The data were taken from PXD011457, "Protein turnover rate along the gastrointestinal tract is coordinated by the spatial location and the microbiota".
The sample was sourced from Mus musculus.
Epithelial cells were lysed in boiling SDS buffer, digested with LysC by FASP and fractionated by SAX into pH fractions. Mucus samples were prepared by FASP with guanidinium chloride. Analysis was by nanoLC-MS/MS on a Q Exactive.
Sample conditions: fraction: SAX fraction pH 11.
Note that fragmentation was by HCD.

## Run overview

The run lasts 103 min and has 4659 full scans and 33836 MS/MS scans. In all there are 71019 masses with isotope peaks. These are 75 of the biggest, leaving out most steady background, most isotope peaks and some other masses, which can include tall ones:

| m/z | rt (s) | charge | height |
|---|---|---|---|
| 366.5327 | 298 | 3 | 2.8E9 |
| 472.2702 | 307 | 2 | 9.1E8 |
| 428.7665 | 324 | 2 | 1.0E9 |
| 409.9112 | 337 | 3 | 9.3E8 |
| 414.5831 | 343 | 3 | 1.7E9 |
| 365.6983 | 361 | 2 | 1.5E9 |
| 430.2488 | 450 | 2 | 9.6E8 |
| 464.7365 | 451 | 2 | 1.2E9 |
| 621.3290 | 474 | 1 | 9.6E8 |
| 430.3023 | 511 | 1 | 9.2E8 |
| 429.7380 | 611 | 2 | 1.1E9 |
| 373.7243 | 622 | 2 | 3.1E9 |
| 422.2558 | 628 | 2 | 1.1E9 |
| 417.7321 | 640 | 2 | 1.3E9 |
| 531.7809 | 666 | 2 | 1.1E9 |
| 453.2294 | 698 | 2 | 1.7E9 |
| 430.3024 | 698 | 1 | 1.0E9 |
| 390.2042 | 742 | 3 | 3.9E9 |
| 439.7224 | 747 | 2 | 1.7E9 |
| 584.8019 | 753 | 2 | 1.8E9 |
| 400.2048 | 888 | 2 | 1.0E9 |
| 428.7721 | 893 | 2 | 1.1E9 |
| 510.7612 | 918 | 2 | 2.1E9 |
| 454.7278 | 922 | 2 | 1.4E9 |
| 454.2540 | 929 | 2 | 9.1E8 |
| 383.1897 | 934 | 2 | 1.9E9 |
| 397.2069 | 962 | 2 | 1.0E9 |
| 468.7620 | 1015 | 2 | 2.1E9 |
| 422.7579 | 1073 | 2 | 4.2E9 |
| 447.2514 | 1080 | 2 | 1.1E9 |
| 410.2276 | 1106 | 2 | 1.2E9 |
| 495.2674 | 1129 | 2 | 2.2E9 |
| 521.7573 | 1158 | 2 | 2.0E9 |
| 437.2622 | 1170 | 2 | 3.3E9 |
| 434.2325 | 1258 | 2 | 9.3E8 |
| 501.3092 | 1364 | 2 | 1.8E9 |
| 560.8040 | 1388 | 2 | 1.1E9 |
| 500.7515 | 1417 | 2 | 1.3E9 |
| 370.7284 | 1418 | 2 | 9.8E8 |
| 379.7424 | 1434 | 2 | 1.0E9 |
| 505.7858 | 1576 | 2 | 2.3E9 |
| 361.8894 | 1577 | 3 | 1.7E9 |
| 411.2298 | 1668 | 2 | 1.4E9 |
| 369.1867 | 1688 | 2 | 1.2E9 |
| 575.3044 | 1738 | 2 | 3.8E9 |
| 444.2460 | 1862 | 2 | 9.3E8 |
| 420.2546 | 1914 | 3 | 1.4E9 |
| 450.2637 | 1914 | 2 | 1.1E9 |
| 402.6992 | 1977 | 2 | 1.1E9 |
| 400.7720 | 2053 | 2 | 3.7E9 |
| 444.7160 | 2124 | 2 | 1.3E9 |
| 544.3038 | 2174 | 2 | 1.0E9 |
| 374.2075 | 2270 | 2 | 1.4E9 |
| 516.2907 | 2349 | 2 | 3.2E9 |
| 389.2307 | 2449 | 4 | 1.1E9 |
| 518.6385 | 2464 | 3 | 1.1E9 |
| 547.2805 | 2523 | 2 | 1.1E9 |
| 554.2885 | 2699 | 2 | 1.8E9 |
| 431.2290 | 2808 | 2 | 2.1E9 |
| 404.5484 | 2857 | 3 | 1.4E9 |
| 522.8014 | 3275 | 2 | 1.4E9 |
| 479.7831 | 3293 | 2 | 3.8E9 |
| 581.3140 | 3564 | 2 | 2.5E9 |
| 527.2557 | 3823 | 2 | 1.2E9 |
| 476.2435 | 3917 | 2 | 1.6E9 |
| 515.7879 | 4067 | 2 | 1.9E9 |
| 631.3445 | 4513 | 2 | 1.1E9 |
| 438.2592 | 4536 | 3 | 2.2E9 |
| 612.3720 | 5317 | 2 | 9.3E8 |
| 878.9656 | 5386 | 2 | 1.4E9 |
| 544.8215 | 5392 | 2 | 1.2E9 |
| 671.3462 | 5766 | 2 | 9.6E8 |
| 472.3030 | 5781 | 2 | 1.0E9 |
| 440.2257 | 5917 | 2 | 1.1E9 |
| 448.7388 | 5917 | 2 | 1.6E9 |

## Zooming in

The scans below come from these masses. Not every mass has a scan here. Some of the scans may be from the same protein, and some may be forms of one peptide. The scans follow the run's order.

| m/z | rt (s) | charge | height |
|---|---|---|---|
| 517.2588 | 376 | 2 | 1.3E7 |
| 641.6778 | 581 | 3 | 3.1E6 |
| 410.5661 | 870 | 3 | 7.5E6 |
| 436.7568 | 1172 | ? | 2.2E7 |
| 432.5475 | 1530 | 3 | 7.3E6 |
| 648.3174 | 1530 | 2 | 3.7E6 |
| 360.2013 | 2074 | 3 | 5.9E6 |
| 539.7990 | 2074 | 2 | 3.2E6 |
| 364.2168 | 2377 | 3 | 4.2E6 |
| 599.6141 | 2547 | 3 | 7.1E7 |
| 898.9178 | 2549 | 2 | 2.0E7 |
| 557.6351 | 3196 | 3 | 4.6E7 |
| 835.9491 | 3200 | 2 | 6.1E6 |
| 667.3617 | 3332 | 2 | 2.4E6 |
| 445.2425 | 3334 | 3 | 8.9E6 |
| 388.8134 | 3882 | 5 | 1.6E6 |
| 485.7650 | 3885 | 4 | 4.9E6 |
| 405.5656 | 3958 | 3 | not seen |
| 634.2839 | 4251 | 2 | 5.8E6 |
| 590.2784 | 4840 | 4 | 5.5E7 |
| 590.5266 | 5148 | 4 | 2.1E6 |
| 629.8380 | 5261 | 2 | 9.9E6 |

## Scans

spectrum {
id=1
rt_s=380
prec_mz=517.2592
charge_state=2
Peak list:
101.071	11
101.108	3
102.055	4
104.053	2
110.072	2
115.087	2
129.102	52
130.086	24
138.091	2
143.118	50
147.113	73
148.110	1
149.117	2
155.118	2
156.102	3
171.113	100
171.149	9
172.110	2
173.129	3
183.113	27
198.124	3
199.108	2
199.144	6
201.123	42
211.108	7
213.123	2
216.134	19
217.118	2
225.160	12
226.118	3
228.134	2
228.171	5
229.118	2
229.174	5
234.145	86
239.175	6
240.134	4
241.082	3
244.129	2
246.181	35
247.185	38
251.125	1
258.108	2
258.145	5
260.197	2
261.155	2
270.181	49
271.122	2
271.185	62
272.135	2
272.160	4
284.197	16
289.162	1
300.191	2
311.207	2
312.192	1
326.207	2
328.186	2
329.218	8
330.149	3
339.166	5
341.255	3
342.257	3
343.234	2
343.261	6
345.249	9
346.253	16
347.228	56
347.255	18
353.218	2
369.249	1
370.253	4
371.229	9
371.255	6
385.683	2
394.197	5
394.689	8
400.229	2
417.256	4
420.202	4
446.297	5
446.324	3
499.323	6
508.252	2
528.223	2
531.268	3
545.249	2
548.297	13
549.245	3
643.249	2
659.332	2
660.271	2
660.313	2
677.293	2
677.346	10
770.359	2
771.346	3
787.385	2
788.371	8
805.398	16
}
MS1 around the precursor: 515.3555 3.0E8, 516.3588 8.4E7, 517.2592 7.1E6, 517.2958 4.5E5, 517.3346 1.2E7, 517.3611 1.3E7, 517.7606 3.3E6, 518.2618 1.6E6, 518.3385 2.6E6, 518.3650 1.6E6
Ion assignments:
101.071 → immonium Q
101.108 → immonium K
102.055 → a1
104.053 → immonium M
129.102 → y1-H2O
130.086 → y1-NH3
147.113 → y1
201.123 → a2
211.108 → b2-H2O
229.118 → b2
244.129 → y2-NH3
261.155 → y2
339.166 → b3-H2O
394.197 → y6-H2O++
394.689 → y6-NH3++
400.229 → y3-NH3
417.256 → y3
508.252 → precursor-H2O++
531.268 → y4-NH3
545.249 → int. QEMR
548.297 → y4
659.332 → y5-H2O
660.313 → y5-NH3
787.385 → y6-H2O
788.371 → y6-NH3
805.398 → y6
Putative peptide: EVQEMRNK - very strong
Protein: Alpha-adducin (Add1, Q9QYC0)

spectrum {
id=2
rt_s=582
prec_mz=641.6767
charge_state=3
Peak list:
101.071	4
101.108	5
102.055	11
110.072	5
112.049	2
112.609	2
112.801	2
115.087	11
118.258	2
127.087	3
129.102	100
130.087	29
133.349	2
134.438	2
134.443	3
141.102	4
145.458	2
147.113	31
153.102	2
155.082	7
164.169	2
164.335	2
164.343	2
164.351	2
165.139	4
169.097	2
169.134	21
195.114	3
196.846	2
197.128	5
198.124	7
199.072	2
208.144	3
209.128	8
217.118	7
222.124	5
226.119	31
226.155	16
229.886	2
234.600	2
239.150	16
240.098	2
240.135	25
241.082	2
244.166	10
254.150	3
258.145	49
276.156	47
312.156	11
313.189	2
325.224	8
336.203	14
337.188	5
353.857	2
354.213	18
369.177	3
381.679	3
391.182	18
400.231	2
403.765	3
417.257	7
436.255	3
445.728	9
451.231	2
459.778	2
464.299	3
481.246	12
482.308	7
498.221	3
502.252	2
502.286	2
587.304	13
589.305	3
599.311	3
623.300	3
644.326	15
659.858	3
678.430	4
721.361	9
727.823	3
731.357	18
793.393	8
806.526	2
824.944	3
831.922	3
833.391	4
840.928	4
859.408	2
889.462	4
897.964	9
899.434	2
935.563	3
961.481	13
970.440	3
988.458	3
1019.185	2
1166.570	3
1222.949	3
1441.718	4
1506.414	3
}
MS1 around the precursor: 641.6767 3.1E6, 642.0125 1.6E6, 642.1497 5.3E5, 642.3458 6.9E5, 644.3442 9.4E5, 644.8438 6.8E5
Ion assignments:
101.071 → immonium Q
101.108 → a1
102.055 → immonium E
127.087 → int. GP-CO
129.102 → y1-H2O
130.087 → y1-NH3
147.113 → y1
155.082 → int. GP
169.097 → b3-NH3++
169.134 → int. PV-CO
197.128 → int. PV
198.124 → int. PQ-CO
208.144 → b2-H2O
209.128 → b2-NH3
226.119 → int. PQ
226.155 → b2
254.150 → int. GPV
258.145 → y2-H2O
276.156 → y2
312.156 → int. PVD
325.224 → int. KPV
336.203 → b3-H2O
337.188 → b3-NH3
354.213 → b3
369.177 → int. GPVD
391.182 → y3
403.765 → b7++
459.778 → b8-NH3++
464.299 → b4-H2O
482.308 → b4
587.304 → y5
623.300 → y11++
644.326 → y6
659.858 → b12-H2O++
678.430 → b6
721.361 → y13++
731.357 → y7
806.526 → b7
840.928 → y15-NH3++
859.408 → y8
897.964 → y16++
935.563 → b8
970.440 → y9-H2O
988.458 → y9
1441.718 → y13
Putative peptide: KPQKPVKEEQSGPVDEK - very strong
Protein: Vacuolar protein sorting-associated protein 4B (Vps4b, P46467)

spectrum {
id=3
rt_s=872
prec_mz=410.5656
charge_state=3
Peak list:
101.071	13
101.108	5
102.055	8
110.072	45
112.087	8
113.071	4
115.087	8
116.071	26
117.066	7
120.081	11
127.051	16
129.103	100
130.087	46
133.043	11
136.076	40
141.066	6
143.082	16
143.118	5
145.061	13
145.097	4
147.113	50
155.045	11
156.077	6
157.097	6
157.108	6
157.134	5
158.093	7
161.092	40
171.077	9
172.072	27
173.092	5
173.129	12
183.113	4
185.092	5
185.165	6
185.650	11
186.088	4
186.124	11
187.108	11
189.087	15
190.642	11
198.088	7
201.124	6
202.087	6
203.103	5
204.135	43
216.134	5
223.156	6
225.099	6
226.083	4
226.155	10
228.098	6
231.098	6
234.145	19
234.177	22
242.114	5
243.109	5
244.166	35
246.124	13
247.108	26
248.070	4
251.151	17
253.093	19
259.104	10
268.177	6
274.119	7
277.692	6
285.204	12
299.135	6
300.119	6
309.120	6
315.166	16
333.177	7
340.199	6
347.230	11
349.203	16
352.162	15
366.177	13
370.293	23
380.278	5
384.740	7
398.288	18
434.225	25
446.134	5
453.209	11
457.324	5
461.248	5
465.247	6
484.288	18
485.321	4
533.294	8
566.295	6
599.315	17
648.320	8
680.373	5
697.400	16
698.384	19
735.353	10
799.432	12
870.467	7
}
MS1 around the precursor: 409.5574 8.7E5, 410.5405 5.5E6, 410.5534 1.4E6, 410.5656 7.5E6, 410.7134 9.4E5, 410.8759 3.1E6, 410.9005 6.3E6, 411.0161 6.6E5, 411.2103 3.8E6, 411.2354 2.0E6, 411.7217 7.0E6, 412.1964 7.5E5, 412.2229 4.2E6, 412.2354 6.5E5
Ion assignments:
101.108 → immonium K
102.055 → immonium E
112.087 → immonium R-NH3
129.103 → y1-H2O
130.087 → y1-NH3
147.113 → y1
186.124 → y2-H2O
187.108 → y2-NH3
190.642 → b3-H2O++
204.135 → y2
268.177 → b2-NH3
285.204 → b2
300.119 → int. PSD
315.166 → y3-H2O
333.177 → y3
340.199 → b6-H2O++
349.203 → b6++
370.293 → a3
380.278 → b3-H2O
398.288 → b3
434.225 → y4
533.294 → y5
648.320 → y6
680.373 → b6-NH3
697.400 → b6
735.353 → y7
Putative peptide: RKLPSDVTEGK - very strong
Protein: RNA-binding protein 28 (Rbm28, Q8CGC6)

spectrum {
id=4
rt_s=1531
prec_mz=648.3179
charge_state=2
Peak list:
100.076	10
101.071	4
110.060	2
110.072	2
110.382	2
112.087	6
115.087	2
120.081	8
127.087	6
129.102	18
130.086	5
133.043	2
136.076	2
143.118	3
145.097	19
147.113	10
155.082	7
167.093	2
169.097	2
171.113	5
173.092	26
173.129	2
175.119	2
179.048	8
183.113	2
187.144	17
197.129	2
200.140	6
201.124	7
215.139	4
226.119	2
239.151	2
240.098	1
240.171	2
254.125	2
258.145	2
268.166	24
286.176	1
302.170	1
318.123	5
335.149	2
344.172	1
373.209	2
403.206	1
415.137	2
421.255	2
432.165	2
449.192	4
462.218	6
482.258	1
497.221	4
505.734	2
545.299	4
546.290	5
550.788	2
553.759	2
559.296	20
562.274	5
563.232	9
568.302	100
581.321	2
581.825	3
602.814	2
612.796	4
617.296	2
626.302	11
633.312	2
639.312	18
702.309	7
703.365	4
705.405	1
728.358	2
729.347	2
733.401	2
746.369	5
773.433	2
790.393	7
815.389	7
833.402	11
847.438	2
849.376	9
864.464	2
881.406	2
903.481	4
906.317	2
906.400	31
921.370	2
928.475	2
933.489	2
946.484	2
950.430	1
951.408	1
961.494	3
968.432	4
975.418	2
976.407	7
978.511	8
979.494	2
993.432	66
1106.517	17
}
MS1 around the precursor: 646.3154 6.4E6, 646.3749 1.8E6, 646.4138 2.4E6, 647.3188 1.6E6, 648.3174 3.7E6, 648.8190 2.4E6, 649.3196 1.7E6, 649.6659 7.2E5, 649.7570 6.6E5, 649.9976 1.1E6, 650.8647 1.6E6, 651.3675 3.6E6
Ion assignments:
112.087 → immonium R-NH3
120.081 → immonium F
133.043 → immonium C(cam)
145.097 → a2
155.082 → b2-H2O
173.092 → b2
173.129 → int. LS-CO
179.048 → y1
183.113 → int. LS-H2O
187.144 → int. TL-CO
197.129 → int. TL-H2O
201.124 → int. LS
215.139 → int. TL
258.145 → int. LSG
268.166 → b3-H2O
286.176 → b3
302.170 → int. TLS
318.123 → y2-NH3
335.149 → y2
373.209 → b4
432.165 → y3-NH3
449.192 → y3
462.218 → y7++
497.221 → y8-NH3++
505.734 → y8++
550.788 → b10-NH3++
553.759 → y9-NH3++
559.296 → b10++
562.274 → y9++
563.232 → y4
612.796 → y10++
639.312 → precursor-H2O++
702.309 → y5-NH3
705.405 → a7
733.401 → b7
847.438 → b8
849.376 → y6-NH3
906.400 → y7-NH3
933.489 → a9
961.494 → b9
993.432 → y8-NH3
1106.517 → y9-NH3
Putative peptide: ATLSGFRNNRC(+57.02) - very strong
Protein: Beta-galactoside alpha-2,6-sialyltransferase 1 (St6gal1, Q64685)

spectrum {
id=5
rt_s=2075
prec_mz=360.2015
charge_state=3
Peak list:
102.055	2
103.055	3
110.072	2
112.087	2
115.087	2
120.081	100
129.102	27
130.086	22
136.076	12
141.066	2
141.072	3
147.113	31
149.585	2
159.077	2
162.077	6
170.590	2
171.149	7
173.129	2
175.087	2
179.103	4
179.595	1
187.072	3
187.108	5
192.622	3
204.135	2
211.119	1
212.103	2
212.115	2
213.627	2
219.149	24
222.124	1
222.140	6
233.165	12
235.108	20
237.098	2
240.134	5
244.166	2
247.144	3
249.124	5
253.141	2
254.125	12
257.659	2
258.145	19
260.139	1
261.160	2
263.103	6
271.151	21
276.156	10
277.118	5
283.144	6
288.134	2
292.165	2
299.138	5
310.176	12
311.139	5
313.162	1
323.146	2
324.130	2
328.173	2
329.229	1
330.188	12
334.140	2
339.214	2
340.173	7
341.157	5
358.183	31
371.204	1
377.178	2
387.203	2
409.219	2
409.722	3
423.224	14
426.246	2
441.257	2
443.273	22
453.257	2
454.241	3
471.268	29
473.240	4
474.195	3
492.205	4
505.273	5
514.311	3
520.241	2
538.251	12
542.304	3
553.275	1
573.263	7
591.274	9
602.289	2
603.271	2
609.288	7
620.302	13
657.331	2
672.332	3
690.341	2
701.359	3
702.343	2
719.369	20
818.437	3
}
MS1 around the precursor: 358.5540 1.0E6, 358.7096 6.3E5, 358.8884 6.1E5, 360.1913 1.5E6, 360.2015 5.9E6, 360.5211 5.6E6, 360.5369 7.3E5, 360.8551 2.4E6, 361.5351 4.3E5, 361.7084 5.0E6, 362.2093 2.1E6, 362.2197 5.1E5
Ion assignments:
112.087 → immonium R-NH3
120.081 → immonium F
129.102 → y1-H2O
130.086 → y1-NH3
147.113 → y1
175.087 → y3++
233.165 → a2
253.141 → y4++
261.160 → b2
371.204 → int. VDR
409.722 → y7++
474.195 → int. DRSD
505.273 → y4
602.289 → y5-H2O
603.271 → y5-NH3
620.302 → y5
701.359 → y6-H2O
702.343 → y6-NH3
719.369 → y6
818.437 → y7
Putative peptide: LFVVDRSDK - very strong
Protein: AT-rich interactive domain-containing protein 1B (Arid1b, E9Q4N7)

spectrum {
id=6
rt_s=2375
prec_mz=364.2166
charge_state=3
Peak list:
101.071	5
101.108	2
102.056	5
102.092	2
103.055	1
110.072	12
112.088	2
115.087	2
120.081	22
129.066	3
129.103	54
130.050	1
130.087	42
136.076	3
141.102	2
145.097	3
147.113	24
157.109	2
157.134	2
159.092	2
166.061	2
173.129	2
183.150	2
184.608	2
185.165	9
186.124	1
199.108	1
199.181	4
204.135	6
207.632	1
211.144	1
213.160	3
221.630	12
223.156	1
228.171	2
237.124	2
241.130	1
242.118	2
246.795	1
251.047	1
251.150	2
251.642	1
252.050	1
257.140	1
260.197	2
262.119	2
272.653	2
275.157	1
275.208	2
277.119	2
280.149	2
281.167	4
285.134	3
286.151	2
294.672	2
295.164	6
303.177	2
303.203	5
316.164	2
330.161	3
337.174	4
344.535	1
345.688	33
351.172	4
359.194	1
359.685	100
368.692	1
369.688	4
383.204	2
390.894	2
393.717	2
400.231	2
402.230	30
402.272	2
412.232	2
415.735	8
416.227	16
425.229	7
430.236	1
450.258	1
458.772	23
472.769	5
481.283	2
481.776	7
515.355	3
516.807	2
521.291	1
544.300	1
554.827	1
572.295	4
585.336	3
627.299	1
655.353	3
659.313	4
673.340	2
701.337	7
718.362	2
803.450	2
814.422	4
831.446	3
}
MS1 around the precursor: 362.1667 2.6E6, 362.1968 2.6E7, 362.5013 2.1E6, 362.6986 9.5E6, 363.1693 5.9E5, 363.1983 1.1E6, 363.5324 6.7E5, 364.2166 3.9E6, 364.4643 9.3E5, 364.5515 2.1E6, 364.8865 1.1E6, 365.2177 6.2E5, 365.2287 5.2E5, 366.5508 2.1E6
Ion assignments:
101.108 → immonium K
102.056 → immonium E
112.088 → immonium R-NH3
120.081 → immonium F
129.103 → y1-H2O
130.087 → y1-NH3
147.113 → y1
221.630 → b3++
260.197 → y2
277.119 → int. FE
286.151 → b2
295.164 → b4++
351.172 → b5-NH3++
359.685 → b5++
416.227 → b6++
425.229 → b3-NH3
472.769 → b7++
572.295 → b4-NH3
701.337 → b5-NH3
718.362 → b5
803.450 → a6
814.422 → b6-NH3
831.446 → b6
Putative peptide: RERFELLK - very strong
Protein: RNA-binding protein 28 (Rbm28, Q8CGC6)

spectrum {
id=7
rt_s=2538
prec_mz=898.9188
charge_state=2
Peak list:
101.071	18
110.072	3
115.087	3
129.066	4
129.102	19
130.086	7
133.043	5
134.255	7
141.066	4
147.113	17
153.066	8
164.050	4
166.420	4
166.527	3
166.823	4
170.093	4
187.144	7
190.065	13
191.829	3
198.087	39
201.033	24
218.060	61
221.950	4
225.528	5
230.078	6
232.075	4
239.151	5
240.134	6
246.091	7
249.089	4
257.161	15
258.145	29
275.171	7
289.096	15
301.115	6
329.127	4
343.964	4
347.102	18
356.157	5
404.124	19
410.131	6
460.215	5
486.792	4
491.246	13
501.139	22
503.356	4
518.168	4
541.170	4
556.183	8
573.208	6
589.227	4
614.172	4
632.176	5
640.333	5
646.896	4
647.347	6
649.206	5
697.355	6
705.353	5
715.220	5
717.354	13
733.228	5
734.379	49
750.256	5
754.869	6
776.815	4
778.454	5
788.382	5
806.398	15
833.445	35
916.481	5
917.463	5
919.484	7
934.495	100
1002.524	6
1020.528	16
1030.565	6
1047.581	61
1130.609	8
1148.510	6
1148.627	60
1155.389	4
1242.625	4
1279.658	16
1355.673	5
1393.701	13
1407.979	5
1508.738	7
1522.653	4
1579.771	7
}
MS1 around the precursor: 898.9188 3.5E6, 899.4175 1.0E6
Ion assignments:
101.071 → immonium Q
129.102 → y1-H2O
130.086 → y1-NH3
133.043 → immonium C(cam)
147.113 → y1
190.065 → a2
218.060 → b2
230.078 → int. DN
232.075 → int. C(+57.02)A
246.091 → int. NM
257.161 → y2-H2O
258.145 → y2-NH3
275.171 → y2
289.096 → b3
301.115 → int. ADN
347.102 → int. C(+57.02)AD
404.124 → b4
460.215 → int. SRSE
491.246 → y4
501.139 → b5-NH3
518.168 → b5
632.176 → b6-NH3
640.333 → y11++
647.347 → y5
649.206 → b6
697.355 → y12++
717.354 → y6-NH3
733.228 → b7-NH3
734.379 → y6
750.256 → b7
754.869 → y13++
833.445 → y7
916.481 → y8-H2O
917.463 → y8-NH3
934.495 → y8
1047.581 → y9
1130.609 → y10-H2O
1148.627 → y10
1279.658 → y11
1393.701 → y12
1508.738 → y13
1522.653 → b14
1579.771 → y14
Putative peptide: GC(+57.02)ADNMTLTVSRSEQK - very strong
Protein: PDZ and LIM domain protein 1 (Pdlim1, O70400)

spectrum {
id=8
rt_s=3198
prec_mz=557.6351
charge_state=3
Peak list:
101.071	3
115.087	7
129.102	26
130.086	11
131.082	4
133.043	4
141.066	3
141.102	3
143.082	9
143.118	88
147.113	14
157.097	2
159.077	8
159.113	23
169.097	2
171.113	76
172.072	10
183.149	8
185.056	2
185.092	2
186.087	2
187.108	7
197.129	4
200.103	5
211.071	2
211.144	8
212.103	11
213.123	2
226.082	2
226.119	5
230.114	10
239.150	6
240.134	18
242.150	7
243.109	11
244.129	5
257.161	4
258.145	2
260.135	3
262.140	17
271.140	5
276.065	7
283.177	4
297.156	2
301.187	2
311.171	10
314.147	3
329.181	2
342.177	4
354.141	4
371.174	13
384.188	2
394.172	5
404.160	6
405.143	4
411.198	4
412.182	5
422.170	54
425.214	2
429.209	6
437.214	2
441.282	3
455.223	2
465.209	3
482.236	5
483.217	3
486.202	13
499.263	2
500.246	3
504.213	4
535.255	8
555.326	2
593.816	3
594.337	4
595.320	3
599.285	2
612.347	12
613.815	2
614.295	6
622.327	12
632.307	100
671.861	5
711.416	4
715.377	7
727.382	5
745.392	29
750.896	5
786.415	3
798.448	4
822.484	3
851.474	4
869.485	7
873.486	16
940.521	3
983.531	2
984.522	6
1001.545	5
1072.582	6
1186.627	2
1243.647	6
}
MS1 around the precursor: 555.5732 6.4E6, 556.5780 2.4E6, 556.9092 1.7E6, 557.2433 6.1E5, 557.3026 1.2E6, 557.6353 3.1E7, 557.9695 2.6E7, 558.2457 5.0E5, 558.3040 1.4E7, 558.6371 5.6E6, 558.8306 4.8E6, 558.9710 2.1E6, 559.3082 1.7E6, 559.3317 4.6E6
Ion assignments:
101.071 → immonium Q
115.087 → int. AA-CO
129.102 → y1-H2O
130.086 → y1-NH3
131.082 → int. AS-CO
133.043 → immonium C(cam)
141.066 → int. AS-H2O
143.082 → int. AA
143.118 → a2
147.113 → y1
157.097 → int. VG
159.077 → int. AS
159.113 → int. SV-CO
169.097 → int. SV-H2O
171.113 → b2
172.072 → int. GN
183.149 → int. LP-CO
186.087 → int. NA
187.108 → int. SV
200.103 → int. AQ
211.144 → int. LP
212.103 → int. AAS-H2O
230.114 → int. AAS
240.134 → int. ASV-H2O
242.150 → b3
243.109 → int. GNA
244.129 → y2-H2O
257.161 → int. QK
258.145 → int. ASV
262.140 → y2
271.140 → int. VGN
276.065 → int. C(+57.02)D
301.187 → a4
311.171 → b4-H2O
314.147 → int. NAQ
329.181 → b4
342.177 → int. VGNA
371.174 → int. PIC(+57.02)
404.160 → y3-H2O
405.143 → y3-NH3
422.170 → y3
441.282 → int. AQKL
486.202 → int. PIC(+57.02)D
535.255 → y4
593.816 → y10++
613.815 → y11-NH3++
614.295 → y5-H2O
622.327 → y11++
632.307 → y5
671.861 → y12++
715.377 → y13++
727.382 → y6-H2O
745.392 → y6
750.896 → y14++
786.415 → y15++
873.486 → y7
983.531 → y8-H2O
984.522 → y8-NH3
1001.545 → y8
1072.582 → y9
1186.627 → y10
1243.647 → y11
Putative peptide: VAASVGNAQKLPIC(+57.02)DK - very strong
Protein: PDZ and LIM domain protein 1 (Pdlim1, O70400)

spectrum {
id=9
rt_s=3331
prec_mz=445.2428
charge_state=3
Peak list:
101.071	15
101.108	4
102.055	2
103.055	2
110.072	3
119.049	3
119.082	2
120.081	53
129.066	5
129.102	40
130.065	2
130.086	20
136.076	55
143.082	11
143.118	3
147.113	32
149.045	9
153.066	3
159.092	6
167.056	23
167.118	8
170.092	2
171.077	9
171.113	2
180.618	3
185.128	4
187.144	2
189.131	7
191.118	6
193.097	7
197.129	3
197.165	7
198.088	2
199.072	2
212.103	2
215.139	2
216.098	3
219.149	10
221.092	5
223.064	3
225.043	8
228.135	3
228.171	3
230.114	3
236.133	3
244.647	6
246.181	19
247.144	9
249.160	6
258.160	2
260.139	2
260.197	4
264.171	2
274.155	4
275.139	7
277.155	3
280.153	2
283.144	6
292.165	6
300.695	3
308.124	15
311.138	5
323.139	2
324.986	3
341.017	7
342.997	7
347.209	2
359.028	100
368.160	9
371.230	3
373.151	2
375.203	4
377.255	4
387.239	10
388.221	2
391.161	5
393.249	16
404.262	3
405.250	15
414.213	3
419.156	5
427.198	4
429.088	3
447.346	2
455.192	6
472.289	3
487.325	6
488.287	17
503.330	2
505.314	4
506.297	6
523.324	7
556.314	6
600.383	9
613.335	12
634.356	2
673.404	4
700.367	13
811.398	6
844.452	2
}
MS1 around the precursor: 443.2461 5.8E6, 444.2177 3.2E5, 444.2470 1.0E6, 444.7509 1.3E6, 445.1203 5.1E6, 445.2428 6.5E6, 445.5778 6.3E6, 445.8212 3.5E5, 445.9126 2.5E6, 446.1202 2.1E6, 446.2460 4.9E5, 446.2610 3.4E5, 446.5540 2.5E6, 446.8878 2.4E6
Ion assignments:
101.071 → immonium Q
101.108 → a1
120.081 → immonium F
129.102 → y1-H2O
130.086 → y1-NH3
136.076 → immonium Y
147.113 → y1
197.129 → y3++
228.171 → y2-H2O
244.647 → b4-H2O++
246.181 → y2
264.171 → a2
274.155 → b2-H2O
275.139 → b2-NH3
292.165 → b2
308.124 → int. SGY
368.160 → int. GYF
377.255 → a3
387.239 → b3-H2O
388.221 → b3-NH3
393.249 → y3
405.250 → b3
455.192 → int. SGYF
488.287 → b4-H2O
506.297 → b4
556.314 → y4
613.335 → y5
634.356 → b5
700.367 → y6
811.398 → y7-NH3
Putative peptide: KYITQSGYFVK - very strong
Protein: ADP-ribosylhydrolase ARH1 (Adprh, P54923)

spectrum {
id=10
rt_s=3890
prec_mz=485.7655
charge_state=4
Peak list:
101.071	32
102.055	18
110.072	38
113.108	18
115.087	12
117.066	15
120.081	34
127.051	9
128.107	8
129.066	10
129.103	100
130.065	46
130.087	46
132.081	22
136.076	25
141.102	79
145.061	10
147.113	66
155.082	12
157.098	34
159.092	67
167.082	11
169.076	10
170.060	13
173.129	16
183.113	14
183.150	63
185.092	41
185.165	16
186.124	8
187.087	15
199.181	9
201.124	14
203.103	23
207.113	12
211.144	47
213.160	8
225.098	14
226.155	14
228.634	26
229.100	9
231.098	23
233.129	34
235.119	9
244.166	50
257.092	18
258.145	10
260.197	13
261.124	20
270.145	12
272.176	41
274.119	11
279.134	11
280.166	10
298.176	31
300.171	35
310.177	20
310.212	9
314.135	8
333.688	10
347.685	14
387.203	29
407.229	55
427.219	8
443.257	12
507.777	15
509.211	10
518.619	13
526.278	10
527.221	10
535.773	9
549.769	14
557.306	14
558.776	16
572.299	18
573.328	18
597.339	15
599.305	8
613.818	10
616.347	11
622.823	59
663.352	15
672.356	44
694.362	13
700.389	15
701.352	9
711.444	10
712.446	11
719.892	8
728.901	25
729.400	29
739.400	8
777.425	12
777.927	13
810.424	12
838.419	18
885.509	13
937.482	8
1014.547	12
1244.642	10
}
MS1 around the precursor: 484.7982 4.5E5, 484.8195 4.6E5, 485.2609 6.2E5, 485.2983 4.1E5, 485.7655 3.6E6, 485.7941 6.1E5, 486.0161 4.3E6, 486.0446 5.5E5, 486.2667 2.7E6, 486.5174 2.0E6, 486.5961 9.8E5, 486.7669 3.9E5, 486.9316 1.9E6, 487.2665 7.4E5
Ion assignments:
102.055 → immonium E
110.072 → immonium H
129.103 → y1-H2O
130.087 → y1-NH3
136.076 → immonium Y
147.113 → y1
159.092 → immonium W
272.176 → a2
280.166 → int. SPL-H2O
298.176 → int. SPL
300.171 → b2
310.177 → y2
310.212 → int. PLV
387.203 → b3
407.229 → y3
443.257 → y7++
507.777 → y8++
518.619 → y13+++
526.278 → y4-H2O
572.299 → y9++
597.339 → b5
613.818 → y10-H2O++
622.823 → y10++
663.352 → y11-H2O++
672.356 → y11++
700.389 → y5
719.892 → y12-H2O++
728.901 → y12++
729.400 → y12++ isotope
777.425 → y13++
777.927 → y13++ isotope
885.509 → y7
1014.547 → y8
1244.642 → y10
Putative peptide: IWSPLVTEEGKRHPYK - very strong
Protein: PDZ and LIM domain protein 1 (Pdlim1, O70400)

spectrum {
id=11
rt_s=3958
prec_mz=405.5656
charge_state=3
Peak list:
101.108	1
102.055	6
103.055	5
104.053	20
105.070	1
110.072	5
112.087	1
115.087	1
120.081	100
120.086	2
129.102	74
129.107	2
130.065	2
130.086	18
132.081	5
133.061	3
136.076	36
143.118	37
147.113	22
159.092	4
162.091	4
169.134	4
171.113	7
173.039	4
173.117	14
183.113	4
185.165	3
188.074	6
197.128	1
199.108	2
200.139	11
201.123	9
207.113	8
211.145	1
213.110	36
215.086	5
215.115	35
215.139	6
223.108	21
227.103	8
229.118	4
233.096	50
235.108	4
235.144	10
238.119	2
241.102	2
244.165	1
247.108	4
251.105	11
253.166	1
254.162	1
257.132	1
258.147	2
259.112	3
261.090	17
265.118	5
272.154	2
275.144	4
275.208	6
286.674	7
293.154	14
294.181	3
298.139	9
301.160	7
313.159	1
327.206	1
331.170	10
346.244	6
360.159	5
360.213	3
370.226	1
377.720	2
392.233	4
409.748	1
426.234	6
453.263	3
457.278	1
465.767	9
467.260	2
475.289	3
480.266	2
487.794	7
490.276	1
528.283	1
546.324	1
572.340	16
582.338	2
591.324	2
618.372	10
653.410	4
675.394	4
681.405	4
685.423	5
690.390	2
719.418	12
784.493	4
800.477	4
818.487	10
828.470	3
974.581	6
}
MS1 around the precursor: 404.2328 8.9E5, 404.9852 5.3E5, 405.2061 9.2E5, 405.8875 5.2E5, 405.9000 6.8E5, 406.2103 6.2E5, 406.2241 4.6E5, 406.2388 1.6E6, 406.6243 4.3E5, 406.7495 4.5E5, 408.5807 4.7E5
Ion assignments:
101.108 → immonium K
102.055 → immonium E
104.053 → immonium M
129.102 → y1-H2O
130.086 → y1-NH3
143.118 → a2
147.113 → y1
171.113 → b2
275.208 → y2
286.674 → y5++
346.244 → y3
457.278 → y4-H2O
475.289 → y4
572.340 → y5
685.423 → y6
784.493 → y7
Putative peptide: GLMEVLPEAKK - very strong
Protein: ADP-ribosylhydrolase ARH1 (Adprh, P54923)

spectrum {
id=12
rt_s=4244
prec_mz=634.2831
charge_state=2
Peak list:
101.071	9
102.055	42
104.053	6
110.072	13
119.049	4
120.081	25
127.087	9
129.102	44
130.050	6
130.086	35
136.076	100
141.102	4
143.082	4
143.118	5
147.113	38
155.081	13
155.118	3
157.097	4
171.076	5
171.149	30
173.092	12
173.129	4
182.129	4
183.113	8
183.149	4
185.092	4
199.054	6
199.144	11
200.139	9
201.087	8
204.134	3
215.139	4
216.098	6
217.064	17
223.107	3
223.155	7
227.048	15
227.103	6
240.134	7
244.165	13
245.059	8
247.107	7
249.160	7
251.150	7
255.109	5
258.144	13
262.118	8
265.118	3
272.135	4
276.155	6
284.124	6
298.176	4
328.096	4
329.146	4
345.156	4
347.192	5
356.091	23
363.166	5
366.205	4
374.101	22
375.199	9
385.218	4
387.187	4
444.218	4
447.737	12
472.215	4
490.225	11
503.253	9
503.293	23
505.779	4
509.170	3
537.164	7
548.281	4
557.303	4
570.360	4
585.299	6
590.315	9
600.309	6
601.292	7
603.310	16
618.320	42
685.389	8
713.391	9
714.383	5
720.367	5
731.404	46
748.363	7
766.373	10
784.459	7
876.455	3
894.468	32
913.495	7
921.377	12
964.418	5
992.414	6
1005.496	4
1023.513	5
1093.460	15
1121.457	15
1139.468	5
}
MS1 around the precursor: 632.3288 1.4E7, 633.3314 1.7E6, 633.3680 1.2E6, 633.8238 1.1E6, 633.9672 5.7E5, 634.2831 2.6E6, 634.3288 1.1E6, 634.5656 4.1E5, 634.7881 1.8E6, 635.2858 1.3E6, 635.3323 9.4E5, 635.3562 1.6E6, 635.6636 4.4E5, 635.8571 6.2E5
Ion assignments:
102.055 → immonium E
129.102 → y1-H2O
130.086 → y1-NH3
136.076 → immonium Y
147.113 → y1
173.092 → int. AE-CO
201.087 → int. AE
217.064 → a2
227.048 → b2-H2O
245.059 → b2
258.144 → y2-H2O
272.135 → int. DR
276.155 → y2
347.192 → y3
356.091 → b3-H2O
366.205 → y6++
374.101 → b3
385.218 → int. LDR
447.737 → y7++
472.215 → int. DRAE
503.253 → y8-H2O++
503.293 → y4
509.170 → a4
537.164 → b4
548.281 → int. YLDR
600.309 → y5-H2O
601.292 → y5-NH3
618.320 → y5
713.391 → y6-H2O
714.383 → y6-NH3
731.404 → y6
876.455 → y7-H2O
894.468 → y7
921.377 → b7
964.418 → a8
992.414 → b8
1005.496 → y8-H2O
1023.513 → y8
1093.460 → a9
1121.457 → b9
Putative peptide: C(+39.99)TEYLDRAEK - moderate
Protein: Vacuolar protein sorting-associated protein 4B (Vps4b, P46467), if the peptide is right

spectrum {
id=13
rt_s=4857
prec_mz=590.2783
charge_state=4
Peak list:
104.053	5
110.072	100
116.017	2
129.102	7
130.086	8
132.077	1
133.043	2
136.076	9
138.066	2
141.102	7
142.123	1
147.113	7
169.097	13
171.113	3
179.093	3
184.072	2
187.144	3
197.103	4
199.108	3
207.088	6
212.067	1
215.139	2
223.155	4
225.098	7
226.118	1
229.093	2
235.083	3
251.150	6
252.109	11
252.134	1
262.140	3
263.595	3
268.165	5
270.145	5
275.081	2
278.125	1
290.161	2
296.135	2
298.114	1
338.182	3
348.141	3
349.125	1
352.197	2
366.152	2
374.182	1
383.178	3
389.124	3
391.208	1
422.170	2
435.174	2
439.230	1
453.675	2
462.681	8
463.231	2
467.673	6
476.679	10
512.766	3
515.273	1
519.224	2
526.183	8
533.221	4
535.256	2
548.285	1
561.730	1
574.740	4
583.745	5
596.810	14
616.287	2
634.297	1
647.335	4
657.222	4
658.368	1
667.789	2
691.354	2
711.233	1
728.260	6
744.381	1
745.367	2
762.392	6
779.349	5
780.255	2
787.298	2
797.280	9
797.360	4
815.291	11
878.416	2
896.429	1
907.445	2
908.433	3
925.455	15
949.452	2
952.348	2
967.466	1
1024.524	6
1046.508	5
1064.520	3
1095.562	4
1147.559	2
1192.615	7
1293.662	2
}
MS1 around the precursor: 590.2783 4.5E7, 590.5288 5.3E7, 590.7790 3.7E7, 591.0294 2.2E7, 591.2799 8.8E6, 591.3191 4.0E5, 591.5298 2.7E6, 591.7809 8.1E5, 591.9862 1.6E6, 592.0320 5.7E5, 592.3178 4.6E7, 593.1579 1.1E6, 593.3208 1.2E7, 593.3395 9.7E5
Ion assignments:
104.053 → immonium M
110.072 → immonium H
129.102 → y1-H2O
130.086 → y1-NH3
133.043 → immonium C(cam)
136.076 → immonium Y
141.102 → int. PA-CO
147.113 → y1
169.097 → int. PA
171.113 → int. AV
187.144 → int. LT-CO
197.103 → int. SH-CO
199.108 → int. TP
207.088 → int. SH-H2O
215.139 → int. LT
223.155 → int. HL-CO
225.098 → int. SH
229.093 → int. NN
235.083 → b2-NH3
251.150 → int. HL
252.109 → b2
252.134 → int. TPA-H2O
262.140 → y2
263.595 → b4++
268.165 → int. PAV
270.145 → int. TPA
275.081 → int. NC(+57.02)
278.125 → int. ASH-H2O
296.135 → int. ASH
338.182 → int. SHL
348.141 → b3-H2O
349.125 → b3-NH3
352.197 → int. HLT
366.152 → b3
389.124 → int. NNC(+57.02)
391.208 → int. YAR
422.170 → y3
439.230 → int. SHLT
463.231 → y7++
467.673 → b8-H2O++
476.679 → b8++
512.766 → y8++
515.273 → y13+++
526.183 → b4
533.221 → b9++
535.256 → y4
548.285 → y9++
574.740 → b10-H2O++
583.745 → b10++
596.810 → y10++
647.335 → y11++
657.222 → b5
658.368 → int. PAVYAR
667.789 → b12++
691.354 → y5
711.233 → b6-NH3
728.260 → b6
744.381 → y6-H2O
745.367 → y6-NH3
762.392 → y6
787.298 → a7
797.280 → b7-H2O
815.291 → b7
907.445 → y7-H2O
908.433 → y7-NH3
925.455 → y7
952.348 → b8
1024.524 → y8
1095.562 → y9
1192.615 → y10
1293.662 → y11
Putative peptide: HNNC(+57.02)MASHLTPAVYARLC(+57.02)DK - very strong
Protein: Creatine kinase U-type, mitochondrial (Ckmt1, P30275)

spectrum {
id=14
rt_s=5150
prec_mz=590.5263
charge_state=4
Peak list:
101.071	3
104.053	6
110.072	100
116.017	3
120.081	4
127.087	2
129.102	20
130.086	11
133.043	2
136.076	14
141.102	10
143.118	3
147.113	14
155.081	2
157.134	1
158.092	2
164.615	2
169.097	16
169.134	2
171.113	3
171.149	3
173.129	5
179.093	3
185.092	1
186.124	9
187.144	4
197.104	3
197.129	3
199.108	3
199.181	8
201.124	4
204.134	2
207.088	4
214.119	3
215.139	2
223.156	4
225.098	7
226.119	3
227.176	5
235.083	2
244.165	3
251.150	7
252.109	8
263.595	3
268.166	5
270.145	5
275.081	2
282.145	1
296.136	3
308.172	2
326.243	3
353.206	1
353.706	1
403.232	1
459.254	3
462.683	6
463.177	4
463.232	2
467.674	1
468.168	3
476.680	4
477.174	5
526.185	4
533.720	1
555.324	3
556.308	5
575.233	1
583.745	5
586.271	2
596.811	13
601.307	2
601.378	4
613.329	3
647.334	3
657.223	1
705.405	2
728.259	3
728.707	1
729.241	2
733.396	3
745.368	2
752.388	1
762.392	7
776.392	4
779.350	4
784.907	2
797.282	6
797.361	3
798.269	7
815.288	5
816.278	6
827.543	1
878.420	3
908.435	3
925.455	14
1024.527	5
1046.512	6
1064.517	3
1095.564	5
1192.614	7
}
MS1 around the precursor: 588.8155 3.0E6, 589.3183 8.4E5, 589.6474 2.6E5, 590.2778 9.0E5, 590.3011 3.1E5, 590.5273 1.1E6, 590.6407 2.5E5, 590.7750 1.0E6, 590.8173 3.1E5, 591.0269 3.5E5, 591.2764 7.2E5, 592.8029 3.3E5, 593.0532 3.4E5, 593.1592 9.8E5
Ion assignments:
104.053 → immonium M
110.072 → immonium H
129.102 → y1-H2O
130.086 → y1-NH3
133.043 → immonium C(cam)
136.076 → immonium Y
141.102 → int. PA-CO
143.118 → int. AV-CO
147.113 → y1
169.097 → int. PA
171.113 → int. AV
187.144 → int. LT-CO
197.104 → int. SH-CO
197.129 → int. LT-H2O
199.108 → int. TP
207.088 → int. SH-H2O
215.139 → int. LT
223.156 → int. HL-CO
225.098 → int. SH
235.083 → b2-NH3
251.150 → int. HL
252.109 → b2
263.595 → b4++
268.166 → int. PAV
270.145 → int. TPA
275.081 → int. NC(+57.02)
296.136 → int. ASH
463.232 → y7++
467.674 → b8-H2O++
468.168 → b8-NH3++
476.680 → b8++
526.185 → b4
575.233 → b10-NH3++
583.745 → b10++
596.811 → y10++
647.334 → y11++
657.223 → b5
728.259 → b6
745.368 → y6-NH3
762.392 → y6
797.282 → b7-H2O
798.269 → b7-NH3
815.288 → b7
908.435 → y7-NH3
925.455 → y7
1024.527 → y8
1095.564 → y9
1192.614 → y10
Putative peptide: HNNC(+57.02)MASHLTPAVYARLC(+57.02)DK isolated at M+1 - strong
Protein: Creatine kinase U-type, mitochondrial (Ckmt1, P30275)

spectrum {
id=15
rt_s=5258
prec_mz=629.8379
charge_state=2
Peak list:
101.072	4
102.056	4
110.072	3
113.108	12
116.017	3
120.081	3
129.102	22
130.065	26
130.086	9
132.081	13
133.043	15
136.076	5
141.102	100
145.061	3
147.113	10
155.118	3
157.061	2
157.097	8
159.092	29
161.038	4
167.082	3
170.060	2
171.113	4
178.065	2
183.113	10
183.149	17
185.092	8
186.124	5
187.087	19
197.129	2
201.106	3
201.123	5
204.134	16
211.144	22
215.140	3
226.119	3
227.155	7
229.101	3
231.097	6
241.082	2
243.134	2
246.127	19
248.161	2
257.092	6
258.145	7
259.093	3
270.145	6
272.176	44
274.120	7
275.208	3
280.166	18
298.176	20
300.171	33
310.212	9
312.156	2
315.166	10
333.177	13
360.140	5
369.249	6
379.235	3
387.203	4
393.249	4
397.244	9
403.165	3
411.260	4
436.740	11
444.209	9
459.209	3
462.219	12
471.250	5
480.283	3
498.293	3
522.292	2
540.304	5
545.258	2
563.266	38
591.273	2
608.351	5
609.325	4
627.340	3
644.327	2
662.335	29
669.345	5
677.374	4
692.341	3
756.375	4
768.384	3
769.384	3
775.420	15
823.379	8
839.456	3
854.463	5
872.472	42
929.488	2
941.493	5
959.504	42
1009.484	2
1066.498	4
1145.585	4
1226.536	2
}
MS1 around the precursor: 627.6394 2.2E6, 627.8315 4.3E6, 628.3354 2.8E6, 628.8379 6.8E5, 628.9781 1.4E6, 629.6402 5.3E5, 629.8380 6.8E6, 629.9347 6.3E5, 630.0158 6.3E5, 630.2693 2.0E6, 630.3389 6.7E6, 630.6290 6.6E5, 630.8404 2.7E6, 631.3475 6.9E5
Against scan 10, this peptide measures about 681.37 Da lighter. Recurring here: scan 10's b2, b3 and y1. Moved by the same mass, divided by the ion's charge: that scan's y7 to 204.134 (y2 here), y8 to 333.177 (y3 here), y10 to 563.266 (y5 here), y13++ to 436.740 (y8++ here).
Ion assignments:
102.056 → immonium E
129.102 → y1-H2O
130.086 → y1-NH3
147.113 → y1
157.097 → int. SP-CO
159.092 → immonium W
167.082 → int. SP-H2O
183.113 → int. VT-H2O
183.149 → int. PL-CO
185.092 → int. SP
186.124 → y2-H2O
201.123 → int. VT
204.134 → y2
211.144 → int. PL
231.097 → int. TE
241.082 → int. EE-H2O
259.093 → int. EE
272.176 → a2
274.120 → int. WS
280.166 → int. SPL-H2O
298.176 → int. SPL
300.171 → b2
310.212 → int. PLV
315.166 → y3-H2O
333.177 → y3
360.140 → int. TEE
387.203 → b3
397.244 → int. SPLV
411.260 → int. PLVT
436.740 → y8++
444.209 → y4-H2O
459.209 → int. VTEE
462.219 → y4
471.250 → y9-H2O++
540.304 → int. PLVTE
545.258 → y5-H2O
563.266 → y5
644.327 → y6-H2O
662.335 → y6
669.345 → int. PLVTEE
775.420 → y7
854.463 → y8-H2O
872.472 → y8
941.493 → y9-H2O
959.504 → y9
1145.585 → y10
Putative peptide: IWSPLVTEEGK - very strong
Protein: PDZ and LIM domain protein 1 (Pdlim1, O70400)

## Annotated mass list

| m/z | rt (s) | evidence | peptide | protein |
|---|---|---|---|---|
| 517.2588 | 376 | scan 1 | EVQEMRNK | Add1 |
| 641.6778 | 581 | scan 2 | KPQKPVKEEQSGPVDEK | Vps4b |
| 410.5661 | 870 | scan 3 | RKLPSDVTEGK | Rbm28 |
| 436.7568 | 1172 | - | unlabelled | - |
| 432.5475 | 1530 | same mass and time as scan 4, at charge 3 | ATLSGFRNNRC(+57.02) | St6gal1 |
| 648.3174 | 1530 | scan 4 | ATLSGFRNNRC(+57.02) | St6gal1 |
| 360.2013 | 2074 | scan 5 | LFVVDRSDK | Arid1b |
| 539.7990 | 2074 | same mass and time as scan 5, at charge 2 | LFVVDRSDK | Arid1b |
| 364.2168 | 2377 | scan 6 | RERFELLK | Rbm28 |
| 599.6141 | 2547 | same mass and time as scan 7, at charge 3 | GC(+57.02)ADNMTLTVSRSEQK | Pdlim1 |
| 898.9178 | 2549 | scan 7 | GC(+57.02)ADNMTLTVSRSEQK | Pdlim1 |
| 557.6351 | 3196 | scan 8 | VAASVGNAQKLPIC(+57.02)DK | Pdlim1 |
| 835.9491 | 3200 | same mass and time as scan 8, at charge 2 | VAASVGNAQKLPIC(+57.02)DK | Pdlim1 |
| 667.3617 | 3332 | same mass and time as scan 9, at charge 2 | KYITQSGYFVK | Adprh |
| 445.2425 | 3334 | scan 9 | KYITQSGYFVK | Adprh |
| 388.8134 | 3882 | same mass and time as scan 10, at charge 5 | IWSPLVTEEGKRHPYK | Pdlim1 |
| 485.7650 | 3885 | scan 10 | IWSPLVTEEGKRHPYK | Pdlim1 |
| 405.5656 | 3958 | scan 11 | GLMEVLPEAKK | Adprh |
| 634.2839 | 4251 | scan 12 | C(+39.99)TEYLDRAEK (uncertain) | Vps4b, if the peptide is right |
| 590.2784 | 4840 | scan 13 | HNNC(+57.02)MASHLTPAVYARLC(+57.02)DK | Ckmt1 |
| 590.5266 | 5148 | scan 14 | HNNC(+57.02)MASHLTPAVYARLC(+57.02)DK isolated at M+1 | Ckmt1 |
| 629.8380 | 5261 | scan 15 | IWSPLVTEEGK | Pdlim1 |

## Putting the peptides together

- Scans 3 and 6: 2 peptides of RNA-binding protein 28 (Rbm28, Q8CGC6). These scans cover residues 315-325 and 456-463 of its 750 residues.
- Scans 7, 8, 10 and 15: 4 peptides of PDZ and LIM domain protein 1 (Pdlim1, O70400). These scans cover residues 72-103 and 245-260 of its 327 residues.
- Scans 9 and 11: 2 peptides of ADP-ribosylhydrolase ARH1 (Adprh, P54923). These scans cover residues 199-219 of its 362 residues.